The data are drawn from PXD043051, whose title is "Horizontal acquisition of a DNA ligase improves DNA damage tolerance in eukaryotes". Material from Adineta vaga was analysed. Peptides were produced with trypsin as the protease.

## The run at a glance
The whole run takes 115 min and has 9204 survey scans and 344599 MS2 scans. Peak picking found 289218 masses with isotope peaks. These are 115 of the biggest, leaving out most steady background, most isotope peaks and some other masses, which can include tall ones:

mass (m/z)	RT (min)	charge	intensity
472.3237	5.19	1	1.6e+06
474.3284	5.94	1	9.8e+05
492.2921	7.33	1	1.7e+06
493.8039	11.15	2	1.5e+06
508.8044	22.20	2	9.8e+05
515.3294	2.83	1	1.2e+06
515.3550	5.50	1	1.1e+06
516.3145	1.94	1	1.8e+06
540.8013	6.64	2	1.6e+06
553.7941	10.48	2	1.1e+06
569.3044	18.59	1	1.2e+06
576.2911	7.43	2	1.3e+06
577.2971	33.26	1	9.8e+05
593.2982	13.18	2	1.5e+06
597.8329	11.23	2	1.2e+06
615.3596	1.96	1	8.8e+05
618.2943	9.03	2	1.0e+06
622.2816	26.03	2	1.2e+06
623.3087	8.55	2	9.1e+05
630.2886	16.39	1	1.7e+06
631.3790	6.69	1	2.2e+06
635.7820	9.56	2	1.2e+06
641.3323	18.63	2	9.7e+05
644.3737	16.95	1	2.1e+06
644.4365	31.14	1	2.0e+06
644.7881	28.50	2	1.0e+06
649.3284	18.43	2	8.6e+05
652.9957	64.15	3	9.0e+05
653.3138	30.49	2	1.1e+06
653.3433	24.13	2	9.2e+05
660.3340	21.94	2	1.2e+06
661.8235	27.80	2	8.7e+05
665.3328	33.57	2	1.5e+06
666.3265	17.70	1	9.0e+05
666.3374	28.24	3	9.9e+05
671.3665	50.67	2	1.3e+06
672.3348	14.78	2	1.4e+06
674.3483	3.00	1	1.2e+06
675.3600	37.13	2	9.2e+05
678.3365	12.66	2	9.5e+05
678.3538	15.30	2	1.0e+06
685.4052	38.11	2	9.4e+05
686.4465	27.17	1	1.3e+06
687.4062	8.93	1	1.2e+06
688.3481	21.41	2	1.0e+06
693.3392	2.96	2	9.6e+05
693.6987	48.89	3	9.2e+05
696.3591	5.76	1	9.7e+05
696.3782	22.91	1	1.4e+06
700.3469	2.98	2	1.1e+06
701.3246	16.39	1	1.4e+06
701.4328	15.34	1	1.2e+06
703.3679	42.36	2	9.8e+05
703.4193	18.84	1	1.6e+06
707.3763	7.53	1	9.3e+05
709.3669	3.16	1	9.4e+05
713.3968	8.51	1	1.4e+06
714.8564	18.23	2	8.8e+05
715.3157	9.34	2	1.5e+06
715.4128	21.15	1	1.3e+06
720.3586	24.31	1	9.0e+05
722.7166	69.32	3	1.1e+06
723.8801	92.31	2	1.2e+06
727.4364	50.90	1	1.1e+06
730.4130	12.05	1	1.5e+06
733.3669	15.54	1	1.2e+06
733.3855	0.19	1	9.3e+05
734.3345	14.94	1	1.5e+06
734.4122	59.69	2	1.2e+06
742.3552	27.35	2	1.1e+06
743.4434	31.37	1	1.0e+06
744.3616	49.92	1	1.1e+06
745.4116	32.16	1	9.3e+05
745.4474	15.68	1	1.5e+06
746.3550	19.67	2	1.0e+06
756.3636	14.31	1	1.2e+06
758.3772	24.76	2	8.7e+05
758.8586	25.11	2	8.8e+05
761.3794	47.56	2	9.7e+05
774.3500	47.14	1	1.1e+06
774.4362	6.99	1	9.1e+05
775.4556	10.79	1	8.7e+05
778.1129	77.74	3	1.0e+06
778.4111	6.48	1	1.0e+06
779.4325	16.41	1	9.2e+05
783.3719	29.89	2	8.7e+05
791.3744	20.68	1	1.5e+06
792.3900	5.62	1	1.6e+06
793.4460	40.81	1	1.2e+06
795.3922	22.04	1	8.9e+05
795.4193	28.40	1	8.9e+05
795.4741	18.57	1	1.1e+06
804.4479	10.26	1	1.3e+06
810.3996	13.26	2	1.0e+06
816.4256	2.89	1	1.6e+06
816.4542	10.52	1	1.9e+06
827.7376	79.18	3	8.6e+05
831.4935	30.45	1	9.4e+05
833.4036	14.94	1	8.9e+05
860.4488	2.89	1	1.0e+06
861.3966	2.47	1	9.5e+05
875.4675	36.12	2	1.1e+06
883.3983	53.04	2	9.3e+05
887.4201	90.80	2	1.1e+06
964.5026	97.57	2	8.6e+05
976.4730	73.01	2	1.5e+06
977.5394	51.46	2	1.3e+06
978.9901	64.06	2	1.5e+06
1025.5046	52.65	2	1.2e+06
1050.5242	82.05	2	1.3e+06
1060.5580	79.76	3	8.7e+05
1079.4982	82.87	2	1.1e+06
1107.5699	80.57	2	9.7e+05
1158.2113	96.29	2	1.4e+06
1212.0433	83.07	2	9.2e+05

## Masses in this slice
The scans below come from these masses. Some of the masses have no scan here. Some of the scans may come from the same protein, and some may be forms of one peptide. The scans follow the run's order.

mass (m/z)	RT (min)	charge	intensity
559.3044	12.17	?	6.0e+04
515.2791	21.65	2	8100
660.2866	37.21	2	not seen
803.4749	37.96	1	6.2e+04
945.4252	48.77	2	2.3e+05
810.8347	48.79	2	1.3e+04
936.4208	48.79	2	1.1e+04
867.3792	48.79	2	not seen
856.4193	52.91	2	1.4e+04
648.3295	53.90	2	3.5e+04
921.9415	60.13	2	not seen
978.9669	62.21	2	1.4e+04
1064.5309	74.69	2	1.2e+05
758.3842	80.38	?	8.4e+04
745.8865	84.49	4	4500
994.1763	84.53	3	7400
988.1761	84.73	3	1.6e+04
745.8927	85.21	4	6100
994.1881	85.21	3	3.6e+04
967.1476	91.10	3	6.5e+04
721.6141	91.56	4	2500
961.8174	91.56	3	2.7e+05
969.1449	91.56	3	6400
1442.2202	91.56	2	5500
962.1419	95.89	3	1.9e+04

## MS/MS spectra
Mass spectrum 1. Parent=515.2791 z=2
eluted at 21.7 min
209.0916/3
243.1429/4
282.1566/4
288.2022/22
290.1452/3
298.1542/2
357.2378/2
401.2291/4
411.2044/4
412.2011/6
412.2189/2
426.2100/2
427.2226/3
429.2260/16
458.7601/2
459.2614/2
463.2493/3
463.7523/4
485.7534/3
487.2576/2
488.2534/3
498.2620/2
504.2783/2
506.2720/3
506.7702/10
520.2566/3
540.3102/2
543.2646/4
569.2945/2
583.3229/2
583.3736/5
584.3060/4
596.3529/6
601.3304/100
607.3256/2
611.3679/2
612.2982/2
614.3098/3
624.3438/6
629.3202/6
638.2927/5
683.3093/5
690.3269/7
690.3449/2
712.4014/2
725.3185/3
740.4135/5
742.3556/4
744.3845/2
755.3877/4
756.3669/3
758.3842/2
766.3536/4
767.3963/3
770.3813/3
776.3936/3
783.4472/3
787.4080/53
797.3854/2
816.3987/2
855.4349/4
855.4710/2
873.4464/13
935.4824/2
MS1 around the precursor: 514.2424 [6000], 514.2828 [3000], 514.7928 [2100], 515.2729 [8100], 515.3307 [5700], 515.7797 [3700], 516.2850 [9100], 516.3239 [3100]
Putative IDs: {"NKWPTDIR": 0.99}
From: Aconitate hydratase, mitochondrial (XAT740_LOCUS6923, A0A813XQ30, Adineta ricciae)
Ion assignments: y5+ at 601.33; y6+ at 787.41; y2+ at 288.20; b3+ at 429.23; precursor-NH3++ at 506.77; b3-NH3+ at 412.20; a3+ at 401.23; b2+ at 243.14; b6+ at 742.36; b7+ at 855.43; y5-NH3+ at 584.31; precursor-H2O++ at 506.27; b6-NH3+ at 725.32; y6-NH3+ at 770.38; y4+ at 504.28; y4-NH3+ at 487.26; y5-H2O+ at 583.32

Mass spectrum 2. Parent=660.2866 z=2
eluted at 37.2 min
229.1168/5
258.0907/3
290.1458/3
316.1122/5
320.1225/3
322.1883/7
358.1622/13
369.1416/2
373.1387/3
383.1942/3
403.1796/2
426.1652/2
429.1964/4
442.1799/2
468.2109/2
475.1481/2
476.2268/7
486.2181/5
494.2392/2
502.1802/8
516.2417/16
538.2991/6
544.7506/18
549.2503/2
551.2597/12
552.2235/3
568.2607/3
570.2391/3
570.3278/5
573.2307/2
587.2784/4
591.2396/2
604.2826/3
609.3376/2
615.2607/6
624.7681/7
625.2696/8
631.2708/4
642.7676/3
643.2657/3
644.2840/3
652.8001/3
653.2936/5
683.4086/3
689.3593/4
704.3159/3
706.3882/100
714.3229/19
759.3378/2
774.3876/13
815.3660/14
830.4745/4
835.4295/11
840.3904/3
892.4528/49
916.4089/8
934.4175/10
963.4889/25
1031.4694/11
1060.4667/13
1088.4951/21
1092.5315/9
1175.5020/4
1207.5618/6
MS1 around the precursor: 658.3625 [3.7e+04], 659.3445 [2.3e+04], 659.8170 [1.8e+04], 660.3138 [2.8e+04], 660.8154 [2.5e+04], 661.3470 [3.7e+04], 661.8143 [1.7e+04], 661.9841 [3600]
Putative IDs: {"AC[+57.0215]GPC[+57.0215]IGQWDR": 0.99}
From: Aconitate hydratase, mitochondrial (XAT740_LOCUS6923, A0A813XQ30, Adineta ricciae)
Ion assignments: y9+ at 1088.50; y9++ at 544.75; y8++ at 516.24; y6+ at 774.39; y8+ at 1031.47; y7+ at 934.42; y7-H2O+ at 916.41; y10++ iso1 at 625.27; y10++ at 624.77; y3+ at 476.23; y4+ at 604.28; y5-NH3+ at 644.28; y2+ at 290.15

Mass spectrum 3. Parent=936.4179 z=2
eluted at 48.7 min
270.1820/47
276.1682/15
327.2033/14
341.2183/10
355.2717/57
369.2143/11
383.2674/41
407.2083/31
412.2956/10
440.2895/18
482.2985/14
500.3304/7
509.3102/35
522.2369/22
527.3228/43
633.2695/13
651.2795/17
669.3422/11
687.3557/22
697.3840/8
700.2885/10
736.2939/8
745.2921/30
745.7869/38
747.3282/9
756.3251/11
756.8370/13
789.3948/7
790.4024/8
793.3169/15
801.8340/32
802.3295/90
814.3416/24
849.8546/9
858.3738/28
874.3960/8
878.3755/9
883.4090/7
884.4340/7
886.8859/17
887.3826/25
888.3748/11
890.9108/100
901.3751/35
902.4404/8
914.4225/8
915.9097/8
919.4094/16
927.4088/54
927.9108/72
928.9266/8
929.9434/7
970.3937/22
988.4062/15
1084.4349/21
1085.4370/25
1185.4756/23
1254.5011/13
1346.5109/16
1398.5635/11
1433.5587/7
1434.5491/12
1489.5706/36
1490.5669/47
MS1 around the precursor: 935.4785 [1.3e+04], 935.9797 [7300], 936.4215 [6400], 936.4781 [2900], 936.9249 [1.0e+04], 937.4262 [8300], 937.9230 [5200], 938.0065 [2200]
Putative IDs: {"VGLIGSC[+57.0215]TNS[-18.0106]SYEDMTR": 0.80, "VGLIGSC[+57.0215]T[-18.0106]NSSYEDMTR": 0.05}
From: Aconitate hydratase, mitochondrial (XAT740_LOCUS6923, A0A813XQ30, Adineta ricciae)
Ion assignments, assuming the first: precursor-NH3++ at 927.91; a4+ at 355.27; precursor-H2O++ at 927.41; b3+ at 270.18; y13+ iso1 at 1490.57; b6+ at 527.32; b4+ at 383.27; y13++ iso1 at 745.79; y13+ at 1489.57; y7+ at 901.38; b6-H2O+ at 509.31; y14++ at 801.83; y3+ at 407.21; y13++ at 745.29; y15++ at 858.37; y16++ iso1 at 887.38; y9+ iso1 at 1085.44; y6+ at 814.34; y10+ at 1185.48; y4+ at 522.24; b7+ at 687.36; y8+ at 970.39; y9+ at 1084.43; b5+ at 440.29; y16++ at 886.89; y5+ at 651.28; y14-NH3++ at 793.32; y2+ at 276.17; y5-H2O+ at 633.27; b7-H2O+ at 669.34; a5+ at 412.30; int. GLIG at 341.22; y15-NH3++ at 849.85; y16-NH3++ at 878.38; b9+ at 902.44; y13-H2O++ at 736.29; b9-H2O+ at 884.43

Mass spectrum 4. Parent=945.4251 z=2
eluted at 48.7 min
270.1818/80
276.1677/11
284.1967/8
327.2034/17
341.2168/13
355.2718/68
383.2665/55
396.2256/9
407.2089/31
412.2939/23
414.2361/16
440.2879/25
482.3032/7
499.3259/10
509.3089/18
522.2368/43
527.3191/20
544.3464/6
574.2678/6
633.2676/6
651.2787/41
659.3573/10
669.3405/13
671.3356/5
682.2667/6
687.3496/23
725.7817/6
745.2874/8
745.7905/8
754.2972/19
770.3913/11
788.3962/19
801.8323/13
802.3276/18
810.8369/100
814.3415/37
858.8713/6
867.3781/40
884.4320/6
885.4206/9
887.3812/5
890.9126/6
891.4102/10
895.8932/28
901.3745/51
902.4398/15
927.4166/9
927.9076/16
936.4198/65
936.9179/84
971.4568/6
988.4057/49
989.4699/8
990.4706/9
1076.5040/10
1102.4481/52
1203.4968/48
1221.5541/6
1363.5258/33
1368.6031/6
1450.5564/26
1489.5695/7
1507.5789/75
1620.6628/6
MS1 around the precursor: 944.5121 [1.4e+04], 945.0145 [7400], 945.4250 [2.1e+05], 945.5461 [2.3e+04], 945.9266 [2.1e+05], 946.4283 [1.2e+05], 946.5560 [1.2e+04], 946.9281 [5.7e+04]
Putative IDs: {"VGLIGSC[+57.0215]TNSSYEDMTR": 0.99}
From: Aconitate hydratase, mitochondrial (XAT740_LOCUS6923, A0A813XQ30, Adineta ricciae)
Ion assignments: y14++ at 810.84; precursor-NH3++ at 936.92; b3+ at 270.18; y13+ at 1507.58; a4+ at 355.27; precursor-H2O++ at 936.42; b4+ at 383.27; y9+ at 1102.45; y7+ at 901.37; y8+ at 988.41; y10+ at 1203.50; y4+ at 522.24; y5+ at 651.28; y15++ at 867.38; y6+ at 814.34; y11+ at 1363.53; y3+ at 407.21; y16++ at 895.89; y12+ at 1450.56; b5+ at 440.29; b7+ at 687.35; a5+ at 412.29; b6+ at 527.32; b8+ at 788.40; y13++ at 754.30; b6-H2O+ at 509.31; y14-NH3++ at 802.33; b9+ at 902.44; y14-H2O++ at 801.83; b7-H2O+ at 669.34; int. GLIG at 341.22; y2+ at 276.17; b8-H2O+ at 770.39; b11+ at 1076.50; a6+ at 499.33; a7+ at 659.36; b10+ iso1 at 990.47; b9-NH3+ at 885.42; y13-H2O++ iso1 at 745.79; y13-H2O++ at 745.29; int. GLI at 284.20; b10+ at 989.47; y13-H2O+ at 1489.57; y14+ at 1620.66; y12++ at 725.78; b12-H2O+ at 1221.55; b13+ at 1368.60; y15-NH3++ at 858.87; b9-H2O+ at 884.43; y11++ at 682.27; b10-H2O+ at 971.46; y5-H2O+ at 633.27; y16-NH3++ at 887.38

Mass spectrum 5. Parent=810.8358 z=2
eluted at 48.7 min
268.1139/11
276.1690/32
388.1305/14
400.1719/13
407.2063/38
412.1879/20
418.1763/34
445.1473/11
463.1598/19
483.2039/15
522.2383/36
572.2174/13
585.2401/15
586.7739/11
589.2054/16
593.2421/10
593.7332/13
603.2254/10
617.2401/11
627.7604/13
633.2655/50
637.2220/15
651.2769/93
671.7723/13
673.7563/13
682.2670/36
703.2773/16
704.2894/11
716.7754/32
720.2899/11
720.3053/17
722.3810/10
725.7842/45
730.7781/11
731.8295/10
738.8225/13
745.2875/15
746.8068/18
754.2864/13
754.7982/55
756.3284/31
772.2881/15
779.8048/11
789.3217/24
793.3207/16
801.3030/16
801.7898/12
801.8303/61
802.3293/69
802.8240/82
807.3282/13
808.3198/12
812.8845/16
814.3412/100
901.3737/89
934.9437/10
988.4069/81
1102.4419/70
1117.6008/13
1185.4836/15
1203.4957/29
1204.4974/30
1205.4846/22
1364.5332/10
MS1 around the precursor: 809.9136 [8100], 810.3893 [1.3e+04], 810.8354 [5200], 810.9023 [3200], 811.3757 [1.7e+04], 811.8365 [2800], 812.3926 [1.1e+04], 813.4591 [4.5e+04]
Relative to scan 4, this peptide measures about 269.18 Da lighter. The two peak together, so the shorter may have broken off the longer in the ion source. The peaks in common include that scan's y6+, y7+, y8+, y9+, y10+, y11++, y12++ and y13++. Moved by the same mass: that scan's b7+ to 418.18 (b4+ here), b9+ to 633.27 (b6+ here), b10+ to 720.31 (b7+ here), b11+ to 807.33 (b8+ here).
Putative IDs: {"IGSC[+57.0215]TNSSYEDMTR": 0.99}
From: Aconitate hydratase, mitochondrial (XAT740_LOCUS6923, A0A813XQ30, Adineta ricciae)
Ion assignments: y6+ at 814.34; y5+ at 651.28; y7+ at 901.37; precursor-NH3++ iso1 at 802.82; y8+ at 988.41; y9+ at 1102.44; precursor-NH3++ at 802.33; precursor-H2O++ at 801.83; b6+ at 633.27; y12++ at 725.78; y3+ at 407.21; y11++ at 682.27; y4+ at 522.24; b4+ at 418.18; y12-H2O++ at 716.78; y2+ at 276.17; y10+ iso1 at 1204.50; y10+ at 1203.50; b8-H2O+ at 789.32; int. SC[+57.0215]TN at 463.16; b7+ at 720.31; b7-NH3+ at 703.28; y13-H2O++ at 745.29; y10-H2O+ at 1185.48; y10-NH3++ at 593.73; b8+ at 807.33; y11-NH3++ at 673.76; y13++ at 754.29; y10-H2O++ at 593.24

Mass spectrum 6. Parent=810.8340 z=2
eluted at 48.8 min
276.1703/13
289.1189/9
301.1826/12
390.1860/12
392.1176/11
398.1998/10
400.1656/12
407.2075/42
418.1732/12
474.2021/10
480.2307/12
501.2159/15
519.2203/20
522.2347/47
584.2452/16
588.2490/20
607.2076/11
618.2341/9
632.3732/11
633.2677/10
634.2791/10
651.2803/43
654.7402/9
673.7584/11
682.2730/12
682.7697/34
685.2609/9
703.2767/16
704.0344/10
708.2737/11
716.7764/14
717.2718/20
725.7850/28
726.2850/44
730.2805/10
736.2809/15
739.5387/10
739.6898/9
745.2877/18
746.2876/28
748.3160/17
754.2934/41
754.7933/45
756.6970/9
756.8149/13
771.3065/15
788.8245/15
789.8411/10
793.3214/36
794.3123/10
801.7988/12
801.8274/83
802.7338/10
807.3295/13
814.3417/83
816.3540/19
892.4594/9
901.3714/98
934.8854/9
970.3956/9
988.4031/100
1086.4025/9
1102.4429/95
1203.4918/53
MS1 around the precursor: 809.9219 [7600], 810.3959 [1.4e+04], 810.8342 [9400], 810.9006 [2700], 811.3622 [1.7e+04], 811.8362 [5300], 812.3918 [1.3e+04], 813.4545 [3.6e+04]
The same precursor as scan 5 and at about the same time. Recurring here: that scan's y6+, y7+, y8+, y9+, y10+, y11++, y12++ and y13++.
Putative IDs: {"IGSC[+57.0215]TNSSYEDMTR": 0.99}
From: Aconitate hydratase, mitochondrial (XAT740_LOCUS6923, A0A813XQ30, Adineta ricciae)
Ion assignments: y8+ at 988.40; y7+ at 901.37; y9+ at 1102.44; precursor-H2O++ at 801.83; y6+ at 814.34; y10+ at 1203.49; y4+ at 522.23; y13++ iso1 at 754.79; y12++ iso1 at 726.29; y5+ at 651.28; y3+ at 407.21; y13++ at 754.29; y12++ at 725.79; y12-NH3++ at 717.27; b5+ at 519.22; y13-H2O++ at 745.29; b7-NH3+ at 703.28; b5-H2O+ at 501.22; y12-H2O++ at 716.78; b8+ at 807.33; y2+ at 276.17; b4-H2O+ at 400.17; b4+ at 418.17; y3-NH3+ at 390.19; y11++ at 682.27; y11-NH3++ at 673.76; b6+ at 633.27; b9+ at 970.40

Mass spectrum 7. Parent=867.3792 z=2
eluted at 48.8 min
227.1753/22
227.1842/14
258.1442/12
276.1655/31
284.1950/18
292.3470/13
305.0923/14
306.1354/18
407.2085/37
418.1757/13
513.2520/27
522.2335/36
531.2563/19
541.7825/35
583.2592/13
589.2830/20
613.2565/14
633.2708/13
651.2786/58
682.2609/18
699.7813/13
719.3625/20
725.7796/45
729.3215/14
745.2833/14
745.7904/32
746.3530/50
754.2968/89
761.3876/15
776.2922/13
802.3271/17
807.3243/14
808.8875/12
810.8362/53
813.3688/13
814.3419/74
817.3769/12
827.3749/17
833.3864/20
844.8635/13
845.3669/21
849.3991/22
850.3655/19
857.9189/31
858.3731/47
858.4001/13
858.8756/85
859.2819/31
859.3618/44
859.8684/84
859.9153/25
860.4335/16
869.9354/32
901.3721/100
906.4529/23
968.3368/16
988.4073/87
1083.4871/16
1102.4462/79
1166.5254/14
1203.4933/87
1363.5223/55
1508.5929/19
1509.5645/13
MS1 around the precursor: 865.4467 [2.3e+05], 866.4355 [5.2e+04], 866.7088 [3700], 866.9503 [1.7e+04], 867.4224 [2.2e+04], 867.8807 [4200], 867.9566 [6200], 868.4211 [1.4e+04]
Compared with scan 5, this peptide measures about 113.09 Da heavier. Shared peaks include scan 5's y6+, y7+, y8+, y9+, y10+, y11++, y12++ and y13++. Moved by the same mass: that scan's b4+ to 531.26 (b5+ here), b6+ to 746.35 (b7+ here), b7+ to 833.39 (b8+ here).
Putative IDs: {"LIGSC[+57.0215]TNSSYEDMTR": 0.99}
From: Aconitate hydratase, mitochondrial (XAT740_LOCUS6923, A0A813XQ30, Adineta ricciae)
Ion assignments: y7+ at 901.37; y13++ at 754.30; y8+ at 988.41; y10+ at 1203.49; precursor-NH3++ at 858.88; y9+ at 1102.45; y6+ at 814.34; y5+ at 651.28; y11+ at 1363.52; y14++ at 810.84; b7+ at 746.35; precursor-H2O++ at 858.37; y12++ at 725.78; y3+ at 407.21; y4+ at 522.23; y13-NH3++ at 745.79; y2+ at 276.17; b5-H2O+ at 513.25; b2+ at 227.18; b8+ at 833.39; b5+ at 531.26; b3+ at 284.20; y11++ at 682.26; y14-NH3++ at 802.33; b10+ at 1083.49; int. GSC[+57.0215] at 305.09; b7-NH3+ at 729.32; y13-H2O++ at 745.28; int. IGSC[+57.0215] at 418.18; y5-H2O+ at 633.27; int. IGS at 258.14

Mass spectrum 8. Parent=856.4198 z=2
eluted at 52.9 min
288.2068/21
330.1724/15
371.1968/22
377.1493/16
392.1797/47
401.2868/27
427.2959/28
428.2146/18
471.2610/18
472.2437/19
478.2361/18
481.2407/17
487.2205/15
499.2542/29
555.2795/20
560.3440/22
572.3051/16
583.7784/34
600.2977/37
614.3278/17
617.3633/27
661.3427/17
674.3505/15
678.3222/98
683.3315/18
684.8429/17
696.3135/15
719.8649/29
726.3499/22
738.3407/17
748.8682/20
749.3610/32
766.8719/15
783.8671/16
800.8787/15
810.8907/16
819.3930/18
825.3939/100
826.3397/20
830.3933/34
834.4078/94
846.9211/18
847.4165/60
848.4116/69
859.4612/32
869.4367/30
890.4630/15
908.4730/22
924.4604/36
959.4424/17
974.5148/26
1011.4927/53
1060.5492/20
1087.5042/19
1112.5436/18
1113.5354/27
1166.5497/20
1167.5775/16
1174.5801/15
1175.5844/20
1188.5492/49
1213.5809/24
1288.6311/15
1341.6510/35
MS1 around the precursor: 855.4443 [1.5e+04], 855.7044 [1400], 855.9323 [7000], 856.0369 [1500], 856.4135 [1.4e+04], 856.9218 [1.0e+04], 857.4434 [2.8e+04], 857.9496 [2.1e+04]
Putative IDs: {"GAEIGATTSVFPYNER": 0.99}
From: Aconitate hydratase, mitochondrial (XAT740_LOCUS6923, A0A813XQ30, Adineta ricciae)
Ion assignments: y6+ at 825.39; y5+ at 678.32; precursor-H2O++ at 847.42; y8+ at 1011.49; b7+ at 600.30; y7+ at 924.46; y12+ at 1341.65; b10-H2O+ at 869.44; b6+ at 499.25; y10+ at 1213.58; b4+ at 371.20; y9+ at 1112.54; a6+ at 471.26; y15-NH3++ at 819.39; b8-H2O+ at 683.33; b5+ at 428.21; b6-H2O+ at 481.24; y14-NH3++ at 783.87; a7+ at 572.31

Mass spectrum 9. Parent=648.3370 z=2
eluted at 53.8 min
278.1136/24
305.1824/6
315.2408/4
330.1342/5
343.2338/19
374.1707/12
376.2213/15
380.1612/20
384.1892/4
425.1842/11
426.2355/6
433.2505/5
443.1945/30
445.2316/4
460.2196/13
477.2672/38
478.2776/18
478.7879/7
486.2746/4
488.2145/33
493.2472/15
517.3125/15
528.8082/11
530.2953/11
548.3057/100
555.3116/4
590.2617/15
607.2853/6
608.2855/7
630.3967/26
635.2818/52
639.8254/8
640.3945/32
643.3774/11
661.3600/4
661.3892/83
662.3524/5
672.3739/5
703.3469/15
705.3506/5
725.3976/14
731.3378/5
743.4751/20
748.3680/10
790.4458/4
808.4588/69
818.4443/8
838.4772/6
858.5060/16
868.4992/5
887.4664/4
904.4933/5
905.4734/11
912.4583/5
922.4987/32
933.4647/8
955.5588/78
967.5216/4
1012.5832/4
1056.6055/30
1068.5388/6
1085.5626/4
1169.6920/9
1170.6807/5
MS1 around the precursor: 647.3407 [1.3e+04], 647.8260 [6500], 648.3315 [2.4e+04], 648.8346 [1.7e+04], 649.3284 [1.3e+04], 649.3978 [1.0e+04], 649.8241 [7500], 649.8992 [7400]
Putative IDs: {"[-18.0106]-EVYNFLATASAK": 0.75, "none of these": 0.25}
From: Aconitate hydratase, mitochondrial (XAT740_LOCUS6923, A0A813XQ30, Adineta ricciae), if the peptide is right
Ion assignments: y6+ at 548.31; y7+ at 661.39; y8+ at 808.46; b5+ at 635.28; y5+ at 477.27; b4+ at 488.21; y9+ at 922.50; int. YN at 278.11; y4+ at 376.22; a4+ at 460.22; b3+ at 374.17; y7-H2O+ at 643.38; y9-NH3+ at 905.47; int. YNF at 425.18; y6-H2O+ at 530.30; b6+ at 748.37; precursor-NH3++ at 639.83; y10-NH3+ at 1068.54; a5+ at 607.29; y3+ at 305.18; b6-NH3+ at 731.34; y9-H2O+ at 904.49; y8-H2O+ at 790.45; y10+ at 1085.56

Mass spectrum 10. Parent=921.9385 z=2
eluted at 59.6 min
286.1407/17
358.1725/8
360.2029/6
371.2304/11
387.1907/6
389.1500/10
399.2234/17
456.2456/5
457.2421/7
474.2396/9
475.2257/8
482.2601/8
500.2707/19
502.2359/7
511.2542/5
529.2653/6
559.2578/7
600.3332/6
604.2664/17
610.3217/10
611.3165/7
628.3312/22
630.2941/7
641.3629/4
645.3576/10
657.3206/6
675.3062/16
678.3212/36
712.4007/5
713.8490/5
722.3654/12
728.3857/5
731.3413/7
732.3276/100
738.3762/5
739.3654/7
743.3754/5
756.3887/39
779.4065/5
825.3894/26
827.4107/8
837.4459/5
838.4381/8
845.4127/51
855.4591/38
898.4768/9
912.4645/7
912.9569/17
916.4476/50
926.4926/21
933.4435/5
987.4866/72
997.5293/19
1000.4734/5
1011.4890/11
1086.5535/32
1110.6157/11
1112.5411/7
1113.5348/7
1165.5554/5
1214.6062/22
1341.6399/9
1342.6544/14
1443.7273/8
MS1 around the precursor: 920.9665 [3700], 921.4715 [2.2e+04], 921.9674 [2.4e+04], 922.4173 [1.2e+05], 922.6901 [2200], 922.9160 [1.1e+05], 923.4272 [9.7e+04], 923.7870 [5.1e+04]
Compared with scan 8, the neutral mass is about 131.04 Da heavier. Recurring here: that scan's y5+, y6+, y8+, y9+ and y12+. Moved by the same mass: scan 8's b4+ to 502.24 (b5+ here), b5+ to 559.26 (b6+ here), b6+ to 630.29 (b7+ here), b7+ to 731.34 (b8+ here).
Putative IDs: {"MGAEIGATTSVFPYNER": 0.90}
From: Aconitate hydratase, mitochondrial (XAT740_LOCUS6923, A0A813XQ30, Adineta ricciae)
Ion assignments: y5+ at 678.32; y6+ at 825.39; y12+ iso1 at 1342.65; y8+ at 1011.49; b4+ at 389.15; y12+ at 1341.64; a5+ at 474.24; b5+ at 502.24; y9+ iso1 at 1113.53; b7+ at 630.29; y9+ at 1112.54; b6+ at 559.26; b8+ at 731.34; b11-H2O+ at 1000.47; b12+ at 1165.56

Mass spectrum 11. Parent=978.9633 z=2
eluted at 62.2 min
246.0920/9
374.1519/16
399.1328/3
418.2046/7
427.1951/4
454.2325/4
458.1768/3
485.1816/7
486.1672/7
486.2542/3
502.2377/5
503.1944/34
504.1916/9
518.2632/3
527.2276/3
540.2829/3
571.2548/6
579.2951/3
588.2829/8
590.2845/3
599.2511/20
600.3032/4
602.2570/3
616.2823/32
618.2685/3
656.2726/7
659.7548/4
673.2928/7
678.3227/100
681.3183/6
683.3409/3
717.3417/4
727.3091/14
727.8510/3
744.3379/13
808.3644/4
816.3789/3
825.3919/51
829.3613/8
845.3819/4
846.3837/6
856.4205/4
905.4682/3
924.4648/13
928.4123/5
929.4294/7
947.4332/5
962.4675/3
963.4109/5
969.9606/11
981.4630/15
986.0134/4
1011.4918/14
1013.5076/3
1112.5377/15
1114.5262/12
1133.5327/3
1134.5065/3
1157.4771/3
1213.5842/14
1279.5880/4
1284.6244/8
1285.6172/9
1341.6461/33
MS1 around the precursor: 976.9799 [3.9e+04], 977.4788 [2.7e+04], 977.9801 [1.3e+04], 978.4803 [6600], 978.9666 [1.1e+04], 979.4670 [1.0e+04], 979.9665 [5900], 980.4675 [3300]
Compared with scan 10, the neutral mass is about 114.05 Da heavier. The peaks in common include that scan's y5+, y6+, y8+, y9+ and y12+. Moved by the same mass: scan 10's b4+ to 503.19 (b5+ here), b5+ to 616.28 (b6+ here), b6+ to 673.29 (b7+ here), b7+ to 744.34 (b8+ here), b8+ to 845.38 (b9+ here).
Putative IDs: {"NMGAEIGATTSVFPYNER": 0.99}
From: Aconitate hydratase, mitochondrial (XAT740_LOCUS6923, A0A813XQ30, Adineta ricciae)
Ion assignments: y5+ at 678.32; y6+ at 825.39; b5+ at 503.19; y12+ at 1341.65; b6+ at 616.28; b6-NH3+ at 599.25; b4+ at 374.15; y9+ at 1112.54; y8+ at 1011.49; b8-NH3+ at 727.31; y10+ at 1213.58; b8+ at 744.34; y7+ at 924.46; b12-H2O+ at 1114.53; precursor-H2O++ at 969.96; y11+ iso1 at 1285.62; b2+ at 246.09; a6+ at 588.28; y11+ at 1284.62; y3+ at 418.20; b7-NH3+ at 656.27; b5-H2O+ at 485.18; b7+ at 673.29; b5-NH3+ at 486.17; b10-H2O+ at 928.41; b9+ at 845.38; y16++ at 856.42; b13+ at 1279.59; y6-NH3+ at 808.36

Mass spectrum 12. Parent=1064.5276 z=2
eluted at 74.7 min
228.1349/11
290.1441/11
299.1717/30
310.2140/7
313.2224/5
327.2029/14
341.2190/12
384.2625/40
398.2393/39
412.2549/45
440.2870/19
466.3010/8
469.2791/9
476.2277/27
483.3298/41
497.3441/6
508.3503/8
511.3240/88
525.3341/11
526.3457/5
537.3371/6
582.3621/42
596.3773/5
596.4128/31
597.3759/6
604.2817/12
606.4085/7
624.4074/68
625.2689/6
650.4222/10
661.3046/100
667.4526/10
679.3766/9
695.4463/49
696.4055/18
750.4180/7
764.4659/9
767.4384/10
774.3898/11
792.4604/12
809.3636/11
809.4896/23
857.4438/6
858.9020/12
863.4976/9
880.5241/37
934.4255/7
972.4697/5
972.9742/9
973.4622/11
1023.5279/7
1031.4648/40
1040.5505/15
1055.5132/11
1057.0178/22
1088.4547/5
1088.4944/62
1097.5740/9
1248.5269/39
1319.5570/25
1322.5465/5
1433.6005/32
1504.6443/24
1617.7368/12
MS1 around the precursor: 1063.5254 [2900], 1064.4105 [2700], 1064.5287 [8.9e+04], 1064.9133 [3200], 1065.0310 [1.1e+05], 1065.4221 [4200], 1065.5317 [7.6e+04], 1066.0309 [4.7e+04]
Compared with scan 2, this peptide measures about 808.48 Da heavier. Recurring here: that scan's y2+, y3+, y4+, y6+, y7+, y8+ and y9+.
Putative IDs: {"AIGGIVLANAC[+57.0215]GPC[+57.0215]IGQWDR": 0.99}
From: Aconitate hydratase, mitochondrial (XAT740_LOCUS6923, A0A813XQ30, Adineta ricciae)
Ion assignments: y5+ at 661.30; b6+ at 511.32; b7+ at 624.41; y9+ at 1088.49; b8+ at 695.45; b5+ at 412.25; a6+ at 483.33; y8+ at 1031.46; a5+ at 384.26; int. VLAN at 398.24; y10+ at 1248.53; b10+ at 880.52; y12+ at 1433.60; a7+ at 596.41; b4+ at 299.17; y3+ at 476.23; y11+ at 1319.56; y13+ at 1504.64; b9+ at 809.49; b11+ at 1040.55; int. GGIV at 327.20; y15++ at 858.90; y4+ at 604.28; b9-NH3+ at 792.46; y14+ at 1617.74; int. IGGI at 341.22; y2+ at 290.14; y14++ at 809.36; int. IGG at 228.13; precursor-H2O++ at 1055.51; y6+ at 774.39; a8+ at 667.45; b10-NH3+ at 863.50; b12+ at 1097.57; y18++ iso1 at 972.97; b11-NH3+ at 1023.53; y7+ at 934.43; y18++ at 972.47

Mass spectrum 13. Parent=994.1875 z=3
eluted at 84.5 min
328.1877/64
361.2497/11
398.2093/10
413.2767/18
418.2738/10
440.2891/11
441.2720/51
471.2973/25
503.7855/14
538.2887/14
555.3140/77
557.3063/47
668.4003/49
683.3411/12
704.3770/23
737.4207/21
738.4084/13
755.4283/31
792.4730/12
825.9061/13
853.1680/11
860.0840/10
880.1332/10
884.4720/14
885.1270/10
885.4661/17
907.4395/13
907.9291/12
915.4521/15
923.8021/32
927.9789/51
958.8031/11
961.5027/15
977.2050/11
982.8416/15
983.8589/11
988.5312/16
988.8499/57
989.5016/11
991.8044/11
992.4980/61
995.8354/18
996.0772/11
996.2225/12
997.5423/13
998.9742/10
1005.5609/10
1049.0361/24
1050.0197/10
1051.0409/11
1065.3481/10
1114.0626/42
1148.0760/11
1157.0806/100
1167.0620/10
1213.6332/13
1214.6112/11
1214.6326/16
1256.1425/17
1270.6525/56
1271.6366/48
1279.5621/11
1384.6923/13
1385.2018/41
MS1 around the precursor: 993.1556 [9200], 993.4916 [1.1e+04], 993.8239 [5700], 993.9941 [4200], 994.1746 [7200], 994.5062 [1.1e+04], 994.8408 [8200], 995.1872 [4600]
Putative IDs: {"VIDINLSELEPHVNGPFTPDLAHPIDK": 0.90}
From: Aconitate hydratase, mitochondrial (XAT740_LOCUS6923, A0A813XQ30, Adineta ricciae)
Ion assignments: y21++ at 1157.08; b5+ at 555.31; b3+ at 328.19; y18++ at 992.50; y23++ at 1270.65; y17++ at 927.98; b4+ at 441.27; b6+ at 668.40; b7+ at 755.43; y19++ at 1049.04; y13++ at 704.38; b7-H2O+ at 737.42; a4+ at 413.28; y24+++ iso1 at 885.47; b5-NH3+ at 538.29; b8+ at 884.47; b7-NH3+ at 738.41; y22++ at 1213.63; b9+ at 997.54; y25++ at 1384.69; y21-H2O++ at 1148.08; y24+++ at 885.13

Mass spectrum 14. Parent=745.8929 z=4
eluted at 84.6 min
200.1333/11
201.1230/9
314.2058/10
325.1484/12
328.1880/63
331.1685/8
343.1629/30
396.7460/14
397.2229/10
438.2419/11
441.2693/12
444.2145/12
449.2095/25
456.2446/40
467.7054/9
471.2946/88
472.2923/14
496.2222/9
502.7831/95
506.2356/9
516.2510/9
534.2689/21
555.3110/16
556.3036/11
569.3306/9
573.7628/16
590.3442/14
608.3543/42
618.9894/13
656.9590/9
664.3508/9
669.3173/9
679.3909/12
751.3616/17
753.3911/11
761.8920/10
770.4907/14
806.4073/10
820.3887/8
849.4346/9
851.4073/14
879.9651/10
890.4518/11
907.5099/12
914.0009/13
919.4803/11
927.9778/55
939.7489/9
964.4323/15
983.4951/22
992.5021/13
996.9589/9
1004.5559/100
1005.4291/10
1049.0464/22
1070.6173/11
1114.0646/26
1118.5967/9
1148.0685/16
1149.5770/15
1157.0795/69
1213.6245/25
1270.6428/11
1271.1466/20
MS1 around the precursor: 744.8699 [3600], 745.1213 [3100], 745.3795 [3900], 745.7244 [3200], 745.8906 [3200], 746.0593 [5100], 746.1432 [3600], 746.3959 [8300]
The same neutral mass as scan 13, at another charge and at about the same time. The peaks in common include scan 13's b4+, b5+, y17++, y18++, y19++, y21++, y22++ and y23++.
Putative IDs: {"VIDINLSELEPHVNGPFTPDLAHPIDK": 0.90}
From: Aconitate hydratase, mitochondrial (XAT740_LOCUS6923, A0A813XQ30, Adineta ricciae)
Ion assignments: y21++ at 1157.08; b3+ at 328.19; y17++ at 927.98; int. IDIN at 456.24; int. DIN at 343.16; y22++ at 1213.62; y19++ at 1049.05; y18-H2O++ at 983.50; int. PDLAH at 534.27; y23++ iso1 at 1271.15; y21-H2O++ at 1148.07; b5+ at 555.31; y18++ at 992.50; y17+++ at 618.99; b4+ at 441.27; y23++ at 1270.64

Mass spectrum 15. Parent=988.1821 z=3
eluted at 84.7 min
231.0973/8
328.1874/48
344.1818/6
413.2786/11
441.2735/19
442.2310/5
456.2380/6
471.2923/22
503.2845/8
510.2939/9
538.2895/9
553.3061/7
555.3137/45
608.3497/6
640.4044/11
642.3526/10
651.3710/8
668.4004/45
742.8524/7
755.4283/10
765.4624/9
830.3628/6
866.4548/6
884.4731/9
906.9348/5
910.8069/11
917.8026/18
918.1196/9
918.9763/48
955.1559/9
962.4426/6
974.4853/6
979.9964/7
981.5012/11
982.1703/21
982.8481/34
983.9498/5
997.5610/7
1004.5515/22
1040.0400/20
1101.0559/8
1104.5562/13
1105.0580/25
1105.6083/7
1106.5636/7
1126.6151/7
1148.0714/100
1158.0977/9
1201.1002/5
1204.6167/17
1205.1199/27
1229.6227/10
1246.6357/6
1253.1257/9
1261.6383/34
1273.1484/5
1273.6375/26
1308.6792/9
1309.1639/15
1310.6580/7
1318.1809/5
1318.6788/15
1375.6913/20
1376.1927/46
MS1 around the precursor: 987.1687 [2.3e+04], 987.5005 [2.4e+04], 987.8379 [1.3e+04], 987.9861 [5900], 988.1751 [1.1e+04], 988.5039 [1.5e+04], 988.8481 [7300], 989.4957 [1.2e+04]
Putative IDs: {"VIDINLSELEPHVNGPFT[-18.0106]PDLAHPIDK": 0.15, "VIDINLSELEPHVNGPFTPD[-18.0106]LAHPIDK": 0.10, "VIDINLSELEPHVNGPFTPDLAHPID[-18.0106]K": 0.10, "none of these": 0.65}
From: Aconitate hydratase, mitochondrial (XAT740_LOCUS6923, A0A813XQ30, Adineta ricciae), if the peptide is right
Ion assignments, assuming the first: y21++ at 1148.07; b3+ at 328.19; y17++ at 918.98; y25++ iso1 at 1376.19; b5+ at 555.31; b6+ at 668.40; y23++ at 1261.64; y22++ iso1 at 1205.12; y20++ iso1 at 1105.06; precursor-H2O+++ at 982.17; y25++ at 1375.69; y19++ at 1040.04; b4+ at 441.27; y22++ at 1204.62; y24++ iso1 at 1318.68; y24-H2O++ at 1309.16; y20++ at 1104.56; a6+ at 640.40; a4+ at 413.28; b7+ at 755.43; b5-NH3+ at 538.29; b8+ at 884.47; y26+++ at 955.16; y23-NH3++ at 1253.13; b6-NH3+ at 651.37; b10+ at 1126.62; b9+ at 997.56; y18-H2O++ at 974.49; b8-H2O+ at 866.45; y24++ at 1318.18

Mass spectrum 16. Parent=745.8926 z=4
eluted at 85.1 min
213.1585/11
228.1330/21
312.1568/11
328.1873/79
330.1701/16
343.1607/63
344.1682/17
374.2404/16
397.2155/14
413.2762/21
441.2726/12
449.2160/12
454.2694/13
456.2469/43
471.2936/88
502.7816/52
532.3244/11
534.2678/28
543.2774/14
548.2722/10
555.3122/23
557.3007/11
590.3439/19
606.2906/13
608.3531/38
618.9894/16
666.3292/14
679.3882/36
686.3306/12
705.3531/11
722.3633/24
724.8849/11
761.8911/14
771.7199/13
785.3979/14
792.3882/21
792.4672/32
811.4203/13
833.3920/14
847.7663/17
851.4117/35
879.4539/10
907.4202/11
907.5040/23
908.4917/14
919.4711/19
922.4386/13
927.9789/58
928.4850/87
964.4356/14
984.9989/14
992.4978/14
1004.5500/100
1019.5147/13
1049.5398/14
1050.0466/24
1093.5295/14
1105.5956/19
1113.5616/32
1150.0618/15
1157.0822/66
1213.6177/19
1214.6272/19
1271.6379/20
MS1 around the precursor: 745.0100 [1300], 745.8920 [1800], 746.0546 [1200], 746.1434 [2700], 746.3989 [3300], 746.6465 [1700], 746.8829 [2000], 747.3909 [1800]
The same neutral mass as scan 13, at another charge. The peaks in common include scan 13's b3+, b4+, b5+, y17++, y18++, y21++ and y22++.
Putative IDs: {"VIDINLSELEPHVNGPFTPDLAHPIDK": 0.90}
From: Aconitate hydratase, mitochondrial (XAT740_LOCUS6923, A0A813XQ30, Adineta ricciae)
Ion assignments: y17++ iso1 at 928.49; b3+ at 328.19; y21++ at 1157.08; int. DIN at 343.16; y17++ at 927.98; int. IDIN at 456.25; y20++ at 1113.56; int. PDLAH at 534.27; b5+ at 555.31; y4-NH3++ at 228.13; a4+ at 413.28; y22++ at 1213.62; y17-NH3++ at 919.47; y17+++ at 618.99; y18++ at 992.50; y8+ at 908.49; y4-H2O+ at 454.27; y21+++ at 771.72; b4+ at 441.27; b2+ at 213.16; y16++ at 879.45

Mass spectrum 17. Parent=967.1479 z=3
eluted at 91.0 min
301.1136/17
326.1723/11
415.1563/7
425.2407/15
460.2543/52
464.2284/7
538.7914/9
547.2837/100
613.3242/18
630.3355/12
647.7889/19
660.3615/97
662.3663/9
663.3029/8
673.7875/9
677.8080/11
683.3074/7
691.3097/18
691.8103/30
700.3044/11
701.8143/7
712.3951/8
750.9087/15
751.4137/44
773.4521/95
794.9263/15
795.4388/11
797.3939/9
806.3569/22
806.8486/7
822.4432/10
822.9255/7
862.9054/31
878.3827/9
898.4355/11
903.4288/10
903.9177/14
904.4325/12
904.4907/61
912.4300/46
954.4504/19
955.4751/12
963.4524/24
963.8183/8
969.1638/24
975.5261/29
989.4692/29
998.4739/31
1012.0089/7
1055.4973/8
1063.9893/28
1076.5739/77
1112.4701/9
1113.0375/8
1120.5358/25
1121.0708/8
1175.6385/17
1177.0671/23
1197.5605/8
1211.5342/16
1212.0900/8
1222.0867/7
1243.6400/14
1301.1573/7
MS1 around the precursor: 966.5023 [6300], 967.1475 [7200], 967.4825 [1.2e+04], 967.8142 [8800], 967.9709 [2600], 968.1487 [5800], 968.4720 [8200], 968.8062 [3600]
Putative IDs: {"NDANPQTH[+15.9949]AFVTSPDLVTAMILSGDLR": 0.35, "NDANP[+15.9949]QTHAFVTSPDLVTAMILSGDLR": 0.30, "none of these": 0.35}
From: Aconitate hydratase, mitochondrial (XAT740_LOCUS6923, A0A813XQ30, Adineta ricciae), if the peptide is right
Ion assignments, assuming the first: y5+ at 547.28; y6+ at 660.36; y7+ at 773.45; y10+ at 1076.57; y8+ at 904.49; y4+ at 460.25; b17++ at 912.43; b16++ at 862.91; b19++ at 998.47; b13-NH3++ at 691.81; y9+ at 975.53; b19-H2O++ at 989.47; b20++ at 1063.99; b21++ at 1120.54; b22++ at 1177.07; b15++ at 806.36; b12-H2O++ at 647.79; b18-NH3++ at 954.45; b13-H2O++ at 691.31; y11+ at 1175.64; b3+ at 301.11; b11+ at 1211.53; int. PDLV at 425.24; y14++ at 750.91; b17-NH3++ at 903.92; int. PDL at 326.17; b13++ at 700.30; b17-H2O++ at 903.43; b10+ at 1112.47; y10++ at 538.79; b23-NH3++ at 1212.09; b4+ at 415.16

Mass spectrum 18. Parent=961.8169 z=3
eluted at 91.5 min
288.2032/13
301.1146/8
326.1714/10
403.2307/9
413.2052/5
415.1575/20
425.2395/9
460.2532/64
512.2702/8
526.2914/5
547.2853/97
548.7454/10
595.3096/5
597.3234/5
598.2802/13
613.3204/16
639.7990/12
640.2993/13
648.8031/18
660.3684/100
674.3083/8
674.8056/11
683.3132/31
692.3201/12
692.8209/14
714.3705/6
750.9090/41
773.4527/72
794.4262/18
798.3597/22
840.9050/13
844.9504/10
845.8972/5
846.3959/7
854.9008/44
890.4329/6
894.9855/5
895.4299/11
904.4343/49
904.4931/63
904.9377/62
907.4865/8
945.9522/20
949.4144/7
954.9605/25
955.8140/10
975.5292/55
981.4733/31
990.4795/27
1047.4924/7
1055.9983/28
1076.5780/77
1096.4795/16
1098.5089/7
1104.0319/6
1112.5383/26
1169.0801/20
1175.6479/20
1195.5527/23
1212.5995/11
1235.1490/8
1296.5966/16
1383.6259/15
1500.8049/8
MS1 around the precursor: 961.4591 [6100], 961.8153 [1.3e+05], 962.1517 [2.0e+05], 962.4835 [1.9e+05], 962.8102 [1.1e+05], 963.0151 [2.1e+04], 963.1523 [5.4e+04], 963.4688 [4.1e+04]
Putative IDs: {"NDANPQTHAFVTSPDLVTAMILSGDLR": 0.99}
From: Aconitate hydratase, mitochondrial (XAT740_LOCUS6923, A0A813XQ30, Adineta ricciae)
Ion assignments: y6+ at 660.37; y5+ at 547.29; y10+ at 1076.58; y7+ at 773.45; y4+ at 460.25; y8+ at 904.49; b17++ iso1 at 904.94; y9+ at 975.53; b17++ at 904.43; b16++ at 854.90; y14++ at 750.91; b19-H2O++ at 981.47; b13-H2O++ at 683.31; b20++ at 1056.00; b19++ at 990.48; b21++ at 1112.54; b18++ at 954.96; b11+ at 1195.55; b15++ at 798.36; y11+ at 1175.65; b22++ at 1169.08; b18-H2O++ at 945.95; b4+ at 415.16; b12++ at 648.80; y15++ at 794.43; b10+ at 1096.48; b12+ at 1296.60; b13+ at 1383.63; b13++ iso1 at 692.82; y2+ at 288.20; b12-H2O++ iso1 at 640.30; b11++ at 598.28; b12-H2O++ at 639.80; b13++ at 692.32; b17-H2O++ at 895.43; b23++ at 1212.60; precursor-H2O+++ at 955.81; b10++ at 548.75; y16++ at 844.95; int. PDL at 326.17; y3+ at 403.23; int. PDLV at 425.24; y23++ at 1235.15; b3+ at 301.11; y14+ at 1500.80; b16-NH3++ at 846.40; b20-NH3++ at 1047.49; b9+ at 949.41; b21-NH3++ at 1104.03; int. PDLVTA at 597.32; b16-H2O++ at 845.90; int. PDLVT at 526.29; int. SPDL at 413.21

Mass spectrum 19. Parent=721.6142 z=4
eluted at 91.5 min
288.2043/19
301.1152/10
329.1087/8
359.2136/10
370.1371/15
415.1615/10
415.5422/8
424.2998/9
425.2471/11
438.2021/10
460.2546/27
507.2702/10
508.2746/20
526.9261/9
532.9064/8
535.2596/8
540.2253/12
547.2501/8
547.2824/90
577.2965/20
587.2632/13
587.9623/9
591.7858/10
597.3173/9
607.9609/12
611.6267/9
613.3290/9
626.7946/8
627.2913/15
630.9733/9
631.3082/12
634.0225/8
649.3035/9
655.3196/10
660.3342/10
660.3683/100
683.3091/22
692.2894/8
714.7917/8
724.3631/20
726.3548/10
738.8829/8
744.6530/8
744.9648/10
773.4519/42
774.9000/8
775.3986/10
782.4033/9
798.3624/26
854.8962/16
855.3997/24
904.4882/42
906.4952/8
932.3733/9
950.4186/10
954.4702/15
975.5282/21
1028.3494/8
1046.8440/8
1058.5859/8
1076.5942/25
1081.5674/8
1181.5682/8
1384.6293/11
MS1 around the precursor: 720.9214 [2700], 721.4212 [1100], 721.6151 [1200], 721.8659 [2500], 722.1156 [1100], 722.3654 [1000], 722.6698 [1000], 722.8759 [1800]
Same neutral mass as scan 18, at another charge and at about the same time. Recurring here: scan 18's y2+, y4+, y5+, y6+, y7+, y8+, y9+ and y10+.
Putative IDs: {"NDANPQTHAFVTSPDLVTAMILSGDLR": 0.90}
From: Aconitate hydratase, mitochondrial (XAT740_LOCUS6923, A0A813XQ30, Adineta ricciae)
Ion assignments: y6+ at 660.37; y5+ at 547.28; y7+ at 773.45; y8+ at 904.49; y4+ at 460.25; b15++ at 798.36; y10+ at 1076.59; b16++ iso1 at 855.40; b13-H2O++ at 683.31; y9+ at 975.53; y2+ at 288.20; b16++ at 854.90; b10-NH3++ at 540.23; b4+ at 415.16; b3+ at 301.12; b9-NH3+ at 932.37; int. PQTHA at 535.26; y10-H2O+ at 1058.59

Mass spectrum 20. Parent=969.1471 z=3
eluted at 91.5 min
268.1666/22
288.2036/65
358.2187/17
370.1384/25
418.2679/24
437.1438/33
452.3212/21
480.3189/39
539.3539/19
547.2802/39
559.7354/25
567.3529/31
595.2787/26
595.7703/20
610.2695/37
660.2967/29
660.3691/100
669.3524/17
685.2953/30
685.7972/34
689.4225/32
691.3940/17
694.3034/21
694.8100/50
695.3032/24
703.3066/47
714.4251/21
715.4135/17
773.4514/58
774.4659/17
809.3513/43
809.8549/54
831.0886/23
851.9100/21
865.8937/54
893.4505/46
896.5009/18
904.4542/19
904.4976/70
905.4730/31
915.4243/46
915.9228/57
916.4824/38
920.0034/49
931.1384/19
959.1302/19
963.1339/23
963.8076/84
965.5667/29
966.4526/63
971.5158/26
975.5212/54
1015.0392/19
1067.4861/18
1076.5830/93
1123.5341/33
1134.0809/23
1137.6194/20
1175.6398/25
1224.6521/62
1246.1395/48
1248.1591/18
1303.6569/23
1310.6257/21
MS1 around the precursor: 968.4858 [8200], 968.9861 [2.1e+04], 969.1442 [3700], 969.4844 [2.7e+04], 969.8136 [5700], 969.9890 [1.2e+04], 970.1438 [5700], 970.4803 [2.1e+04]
Putative IDs: {"NDANPQTHAFVTSPDLVTAMILSGDLR with a sodium ion in place of a proton (+21.982 Da) (unlocalised)": 0.40, "none of these": 0.60}
From: Aconitate hydratase, mitochondrial (XAT740_LOCUS6923, A0A813XQ30, Adineta ricciae), if the peptide is right
Ion assignments: y6+ at 660.37; y10+ at 1076.58; y8+ at 904.50; y2+ at 288.20; y7+ at 773.45; b17++ iso1 at 915.92; y9+ at 975.52; b15++ iso1 at 809.85; b16++ at 865.89; b13++ at 703.31; b17++ at 915.42; b15++ at 809.35; y5+ at 547.28; b4+ at 437.14; b21++ at 1123.53; y11+ at 1175.64; b10++ at 559.74; precursor-H2O+++ at 963.13; b13-H2O++ at 694.30; int. MIL at 358.22

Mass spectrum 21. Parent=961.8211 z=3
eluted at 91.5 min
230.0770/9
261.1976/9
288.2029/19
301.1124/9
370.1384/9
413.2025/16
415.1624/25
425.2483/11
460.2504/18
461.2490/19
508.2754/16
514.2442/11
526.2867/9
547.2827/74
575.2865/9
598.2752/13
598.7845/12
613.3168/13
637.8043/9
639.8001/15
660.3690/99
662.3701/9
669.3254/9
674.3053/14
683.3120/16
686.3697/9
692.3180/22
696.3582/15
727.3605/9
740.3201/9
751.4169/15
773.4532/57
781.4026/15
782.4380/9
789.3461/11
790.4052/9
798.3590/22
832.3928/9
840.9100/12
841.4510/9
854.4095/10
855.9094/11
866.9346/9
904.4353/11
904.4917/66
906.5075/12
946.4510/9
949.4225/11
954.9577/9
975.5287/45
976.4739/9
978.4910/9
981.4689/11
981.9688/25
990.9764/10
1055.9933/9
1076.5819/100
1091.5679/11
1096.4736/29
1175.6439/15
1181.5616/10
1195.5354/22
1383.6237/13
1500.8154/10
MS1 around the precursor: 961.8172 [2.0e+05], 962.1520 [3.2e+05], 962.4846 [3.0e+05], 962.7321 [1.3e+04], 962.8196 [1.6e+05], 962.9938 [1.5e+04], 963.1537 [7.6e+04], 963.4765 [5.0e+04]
The same precursor as scan 18 and at about the same time. The peaks in common include scan 18's y5+, y6+, y7+, y8+, y9+, y10+, y11+ and y14+.
Putative IDs: {"NDANPQTHAFVTSPDLVTAMILSGDLR": 0.99}
From: Aconitate hydratase, mitochondrial (XAT740_LOCUS6923, A0A813XQ30, Adineta ricciae)
Ion assignments: y10+ at 1076.58; y6+ at 660.37; y5+ at 547.28; y8+ at 904.49; y7+ at 773.45; y9+ at 975.53; b10+ at 1096.47; b4+ at 415.16; b19-NH3++ at 981.97; b13++ at 692.32; b11+ at 1195.54; b15++ at 798.36; y2+ at 288.20; y4+ at 460.25; b13-H2O++ at 683.31; int. SPDL at 413.20; b12-H2O++ at 639.80; y11+ at 1175.64; b11++ at 598.28; b13+ at 1383.62; b19-H2O++ at 981.47; b9+ at 949.42; b17++ at 904.44; b15-H2O++ at 789.35; y14+ at 1500.82; b18-NH3++ at 946.45; b20++ at 1055.99; b2+ at 230.08; b3+ at 301.11; int. PDLVT at 526.29; b18++ at 954.96

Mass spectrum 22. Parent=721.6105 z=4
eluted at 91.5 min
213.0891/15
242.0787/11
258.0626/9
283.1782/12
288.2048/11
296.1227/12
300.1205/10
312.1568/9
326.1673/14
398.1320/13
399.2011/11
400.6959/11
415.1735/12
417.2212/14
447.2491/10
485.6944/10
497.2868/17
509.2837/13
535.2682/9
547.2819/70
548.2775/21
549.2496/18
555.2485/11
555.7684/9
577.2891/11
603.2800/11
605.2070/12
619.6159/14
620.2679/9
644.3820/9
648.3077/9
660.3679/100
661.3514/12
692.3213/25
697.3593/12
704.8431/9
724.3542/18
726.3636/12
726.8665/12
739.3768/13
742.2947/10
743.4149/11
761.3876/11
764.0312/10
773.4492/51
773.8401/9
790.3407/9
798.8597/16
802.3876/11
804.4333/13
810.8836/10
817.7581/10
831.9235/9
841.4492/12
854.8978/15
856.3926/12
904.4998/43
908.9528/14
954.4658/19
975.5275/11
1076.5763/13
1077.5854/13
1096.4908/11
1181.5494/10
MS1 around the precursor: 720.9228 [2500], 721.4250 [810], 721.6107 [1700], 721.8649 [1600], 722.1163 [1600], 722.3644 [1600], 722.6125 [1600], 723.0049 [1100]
Same precursor as scan 19 and at about the same time. The peaks in common include scan 19's b16++, y2+, y5+, y6+, y7+, y8+, y9+ and y10+.
Putative IDs: {"NDANPQTHAFVTSPDLVTAMILSGDLR": 0.90}
From: Aconitate hydratase, mitochondrial (XAT740_LOCUS6923, A0A813XQ30, Adineta ricciae)
Ion assignments: y6+ at 660.37; y5+ at 547.28; y7+ at 773.45; y8+ at 904.50; b13++ at 692.32; b16++ at 854.90; b4-NH3+ at 398.13; y10+ iso1 at 1077.59; y10+ at 1076.58; y2+ at 288.20; b10+ at 1096.49; y9+ at 975.53; int. SPD at 300.12

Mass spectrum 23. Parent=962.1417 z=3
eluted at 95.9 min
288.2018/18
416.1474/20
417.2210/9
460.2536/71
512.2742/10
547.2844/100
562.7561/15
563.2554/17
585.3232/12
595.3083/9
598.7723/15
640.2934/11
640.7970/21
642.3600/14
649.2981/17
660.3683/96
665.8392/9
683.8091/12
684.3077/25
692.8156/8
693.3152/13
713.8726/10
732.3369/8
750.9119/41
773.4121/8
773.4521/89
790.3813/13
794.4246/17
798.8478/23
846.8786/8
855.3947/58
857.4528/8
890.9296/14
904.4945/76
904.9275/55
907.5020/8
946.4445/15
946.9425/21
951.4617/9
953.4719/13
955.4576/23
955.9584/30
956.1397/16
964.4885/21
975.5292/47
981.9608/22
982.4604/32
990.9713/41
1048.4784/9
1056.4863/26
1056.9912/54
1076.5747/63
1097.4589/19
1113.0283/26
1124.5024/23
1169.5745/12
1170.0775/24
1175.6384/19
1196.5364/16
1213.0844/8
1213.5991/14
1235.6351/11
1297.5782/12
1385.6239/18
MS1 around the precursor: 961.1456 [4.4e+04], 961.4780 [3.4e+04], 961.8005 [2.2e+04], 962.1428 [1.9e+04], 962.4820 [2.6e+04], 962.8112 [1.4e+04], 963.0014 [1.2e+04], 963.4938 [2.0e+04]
Putative IDs: {"NDAN[+0.9840]PQTHAFVTSPDLVTAMILSGDLR": 0.35, "N[+0.9840]DANPQTHAFVTSPDLVTAMILSGDLR": 0.35, "NDANPQ[+0.9840]THAFVTSPDLVTAMILSGDLR": 0.25}
From: Aconitate hydratase, mitochondrial (XAT740_LOCUS6923, A0A813XQ30, Adineta ricciae)
Ion assignments, assuming the first: y5+ at 547.28; y6+ at 660.37; y7+ at 773.45; y8+ at 904.49; y4+ at 460.25; y10+ at 1076.57; b16++ at 855.39; b17++ at 904.93; b20++ iso1 at 1056.99; y9+ at 975.53; y14++ at 750.91; b19++ at 990.97; b19-NH3++ at 982.46; b18++ iso1 at 955.96; b20++ at 1056.49; b21++ at 1113.03; b13-NH3++ at 684.31; b22++ iso1 at 1170.08; b18++ at 955.46; b15++ at 798.85; b19-H2O++ at 981.96; b18-NH3++ at 946.94; b4+ at 416.15; y11+ at 1175.64; b10+ at 1097.46; y2+ at 288.20; b12++ at 649.30; y15++ at 794.42; precursor-H2O+++ at 956.14; b11+ at 1196.54; b11++ at 598.77; b18-H2O++ at 946.44; y6-H2O+ at 642.36; b13++ iso1 at 693.32; b22++ at 1169.57; b12+ at 1297.58; b13-H2O++ at 683.81; b12-H2O++ at 640.29; b16-NH3++ at 846.88; b13++ at 692.82; b23++ at 1213.08; b14-H2O++ at 732.34

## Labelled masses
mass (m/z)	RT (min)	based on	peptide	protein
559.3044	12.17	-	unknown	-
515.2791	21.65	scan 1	NKWPTDIR	Aconitate hydratase, mitochondrial (A0A813XQ30)
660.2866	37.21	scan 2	AC[+57.0215]GPC[+57.0215]IGQWDR	Aconitate hydratase, mitochondrial (A0A813XQ30)
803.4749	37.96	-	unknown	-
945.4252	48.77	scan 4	VGLIGSC[+57.0215]TNSSYEDMTR	Aconitate hydratase, mitochondrial (A0A813XQ30)
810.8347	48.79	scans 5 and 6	IGSC[+57.0215]TNSSYEDMTR	Aconitate hydratase, mitochondrial (A0A813XQ30)
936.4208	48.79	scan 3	VGLIGSC[+57.0215]TNS[-18.0106]SYEDMTR (site uncertain)	Aconitate hydratase, mitochondrial (A0A813XQ30)
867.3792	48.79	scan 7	LIGSC[+57.0215]TNSSYEDMTR	Aconitate hydratase, mitochondrial (A0A813XQ30)
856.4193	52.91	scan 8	GAEIGATTSVFPYNER	Aconitate hydratase, mitochondrial (A0A813XQ30)
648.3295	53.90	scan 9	[-18.0106]-EVYNFLATASAK (uncertain)	Aconitate hydratase, mitochondrial (A0A813XQ30), if the peptide is right
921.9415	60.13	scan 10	MGAEIGATTSVFPYNER	Aconitate hydratase, mitochondrial (A0A813XQ30)
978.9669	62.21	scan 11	NMGAEIGATTSVFPYNER	Aconitate hydratase, mitochondrial (A0A813XQ30)
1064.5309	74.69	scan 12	AIGGIVLANAC[+57.0215]GPC[+57.0215]IGQWDR	Aconitate hydratase, mitochondrial (A0A813XQ30)
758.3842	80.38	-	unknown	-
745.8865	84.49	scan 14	VIDINLSELEPHVNGPFTPDLAHPIDK	Aconitate hydratase, mitochondrial (A0A813XQ30)
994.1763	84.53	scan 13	VIDINLSELEPHVNGPFTPDLAHPIDK	Aconitate hydratase, mitochondrial (A0A813XQ30)
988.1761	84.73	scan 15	VIDINLSELEPHVNGPFT[-18.0106]PDLAHPIDK (only a guess)	Aconitate hydratase, mitochondrial (A0A813XQ30), if the peptide is right
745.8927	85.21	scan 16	VIDINLSELEPHVNGPFTPDLAHPIDK	Aconitate hydratase, mitochondrial (A0A813XQ30)
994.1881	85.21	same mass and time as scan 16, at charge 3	VIDINLSELEPHVNGPFTPDLAHPIDK	Aconitate hydratase, mitochondrial (A0A813XQ30)
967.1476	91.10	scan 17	NDANPQTH[+15.9949]AFVTSPDLVTAMILSGDLR (only a guess)	Aconitate hydratase, mitochondrial (A0A813XQ30), if the peptide is right
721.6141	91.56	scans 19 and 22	NDANPQTHAFVTSPDLVTAMILSGDLR	Aconitate hydratase, mitochondrial (A0A813XQ30)
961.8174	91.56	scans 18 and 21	NDANPQTHAFVTSPDLVTAMILSGDLR	Aconitate hydratase, mitochondrial (A0A813XQ30)
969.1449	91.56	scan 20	NDANPQTHAFVTSPDLVTAMILSGDLR with a sodium ion in place of a proton (+21.982 Da); the site is not settled (only a guess)	Aconitate hydratase, mitochondrial (A0A813XQ30), if the peptide is right
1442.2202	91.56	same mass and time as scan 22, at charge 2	NDANPQTHAFVTSPDLVTAMILSGDLR	Aconitate hydratase, mitochondrial (A0A813XQ30)
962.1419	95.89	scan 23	NDAN[+0.9840]PQTHAFVTSPDLVTAMILSGDLR (site uncertain)	Aconitate hydratase, mitochondrial (A0A813XQ30)

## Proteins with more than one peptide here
- Scans 1, 2, 3, 4, 5, 6, 7, 8, 10, 11, 12, 13, 14, 16, 18, 19, 21, 22 and 23: 11 peptides of Aconitate hydratase, mitochondrial (XAT740_LOCUS6923, A0A813XQ30, Adineta ricciae). These scans cover residues 297-314, 350-376, 384-408, 451-470 and 493-519 of its 803 residues. Scans 9, 15, 17 and 20 may belong here too.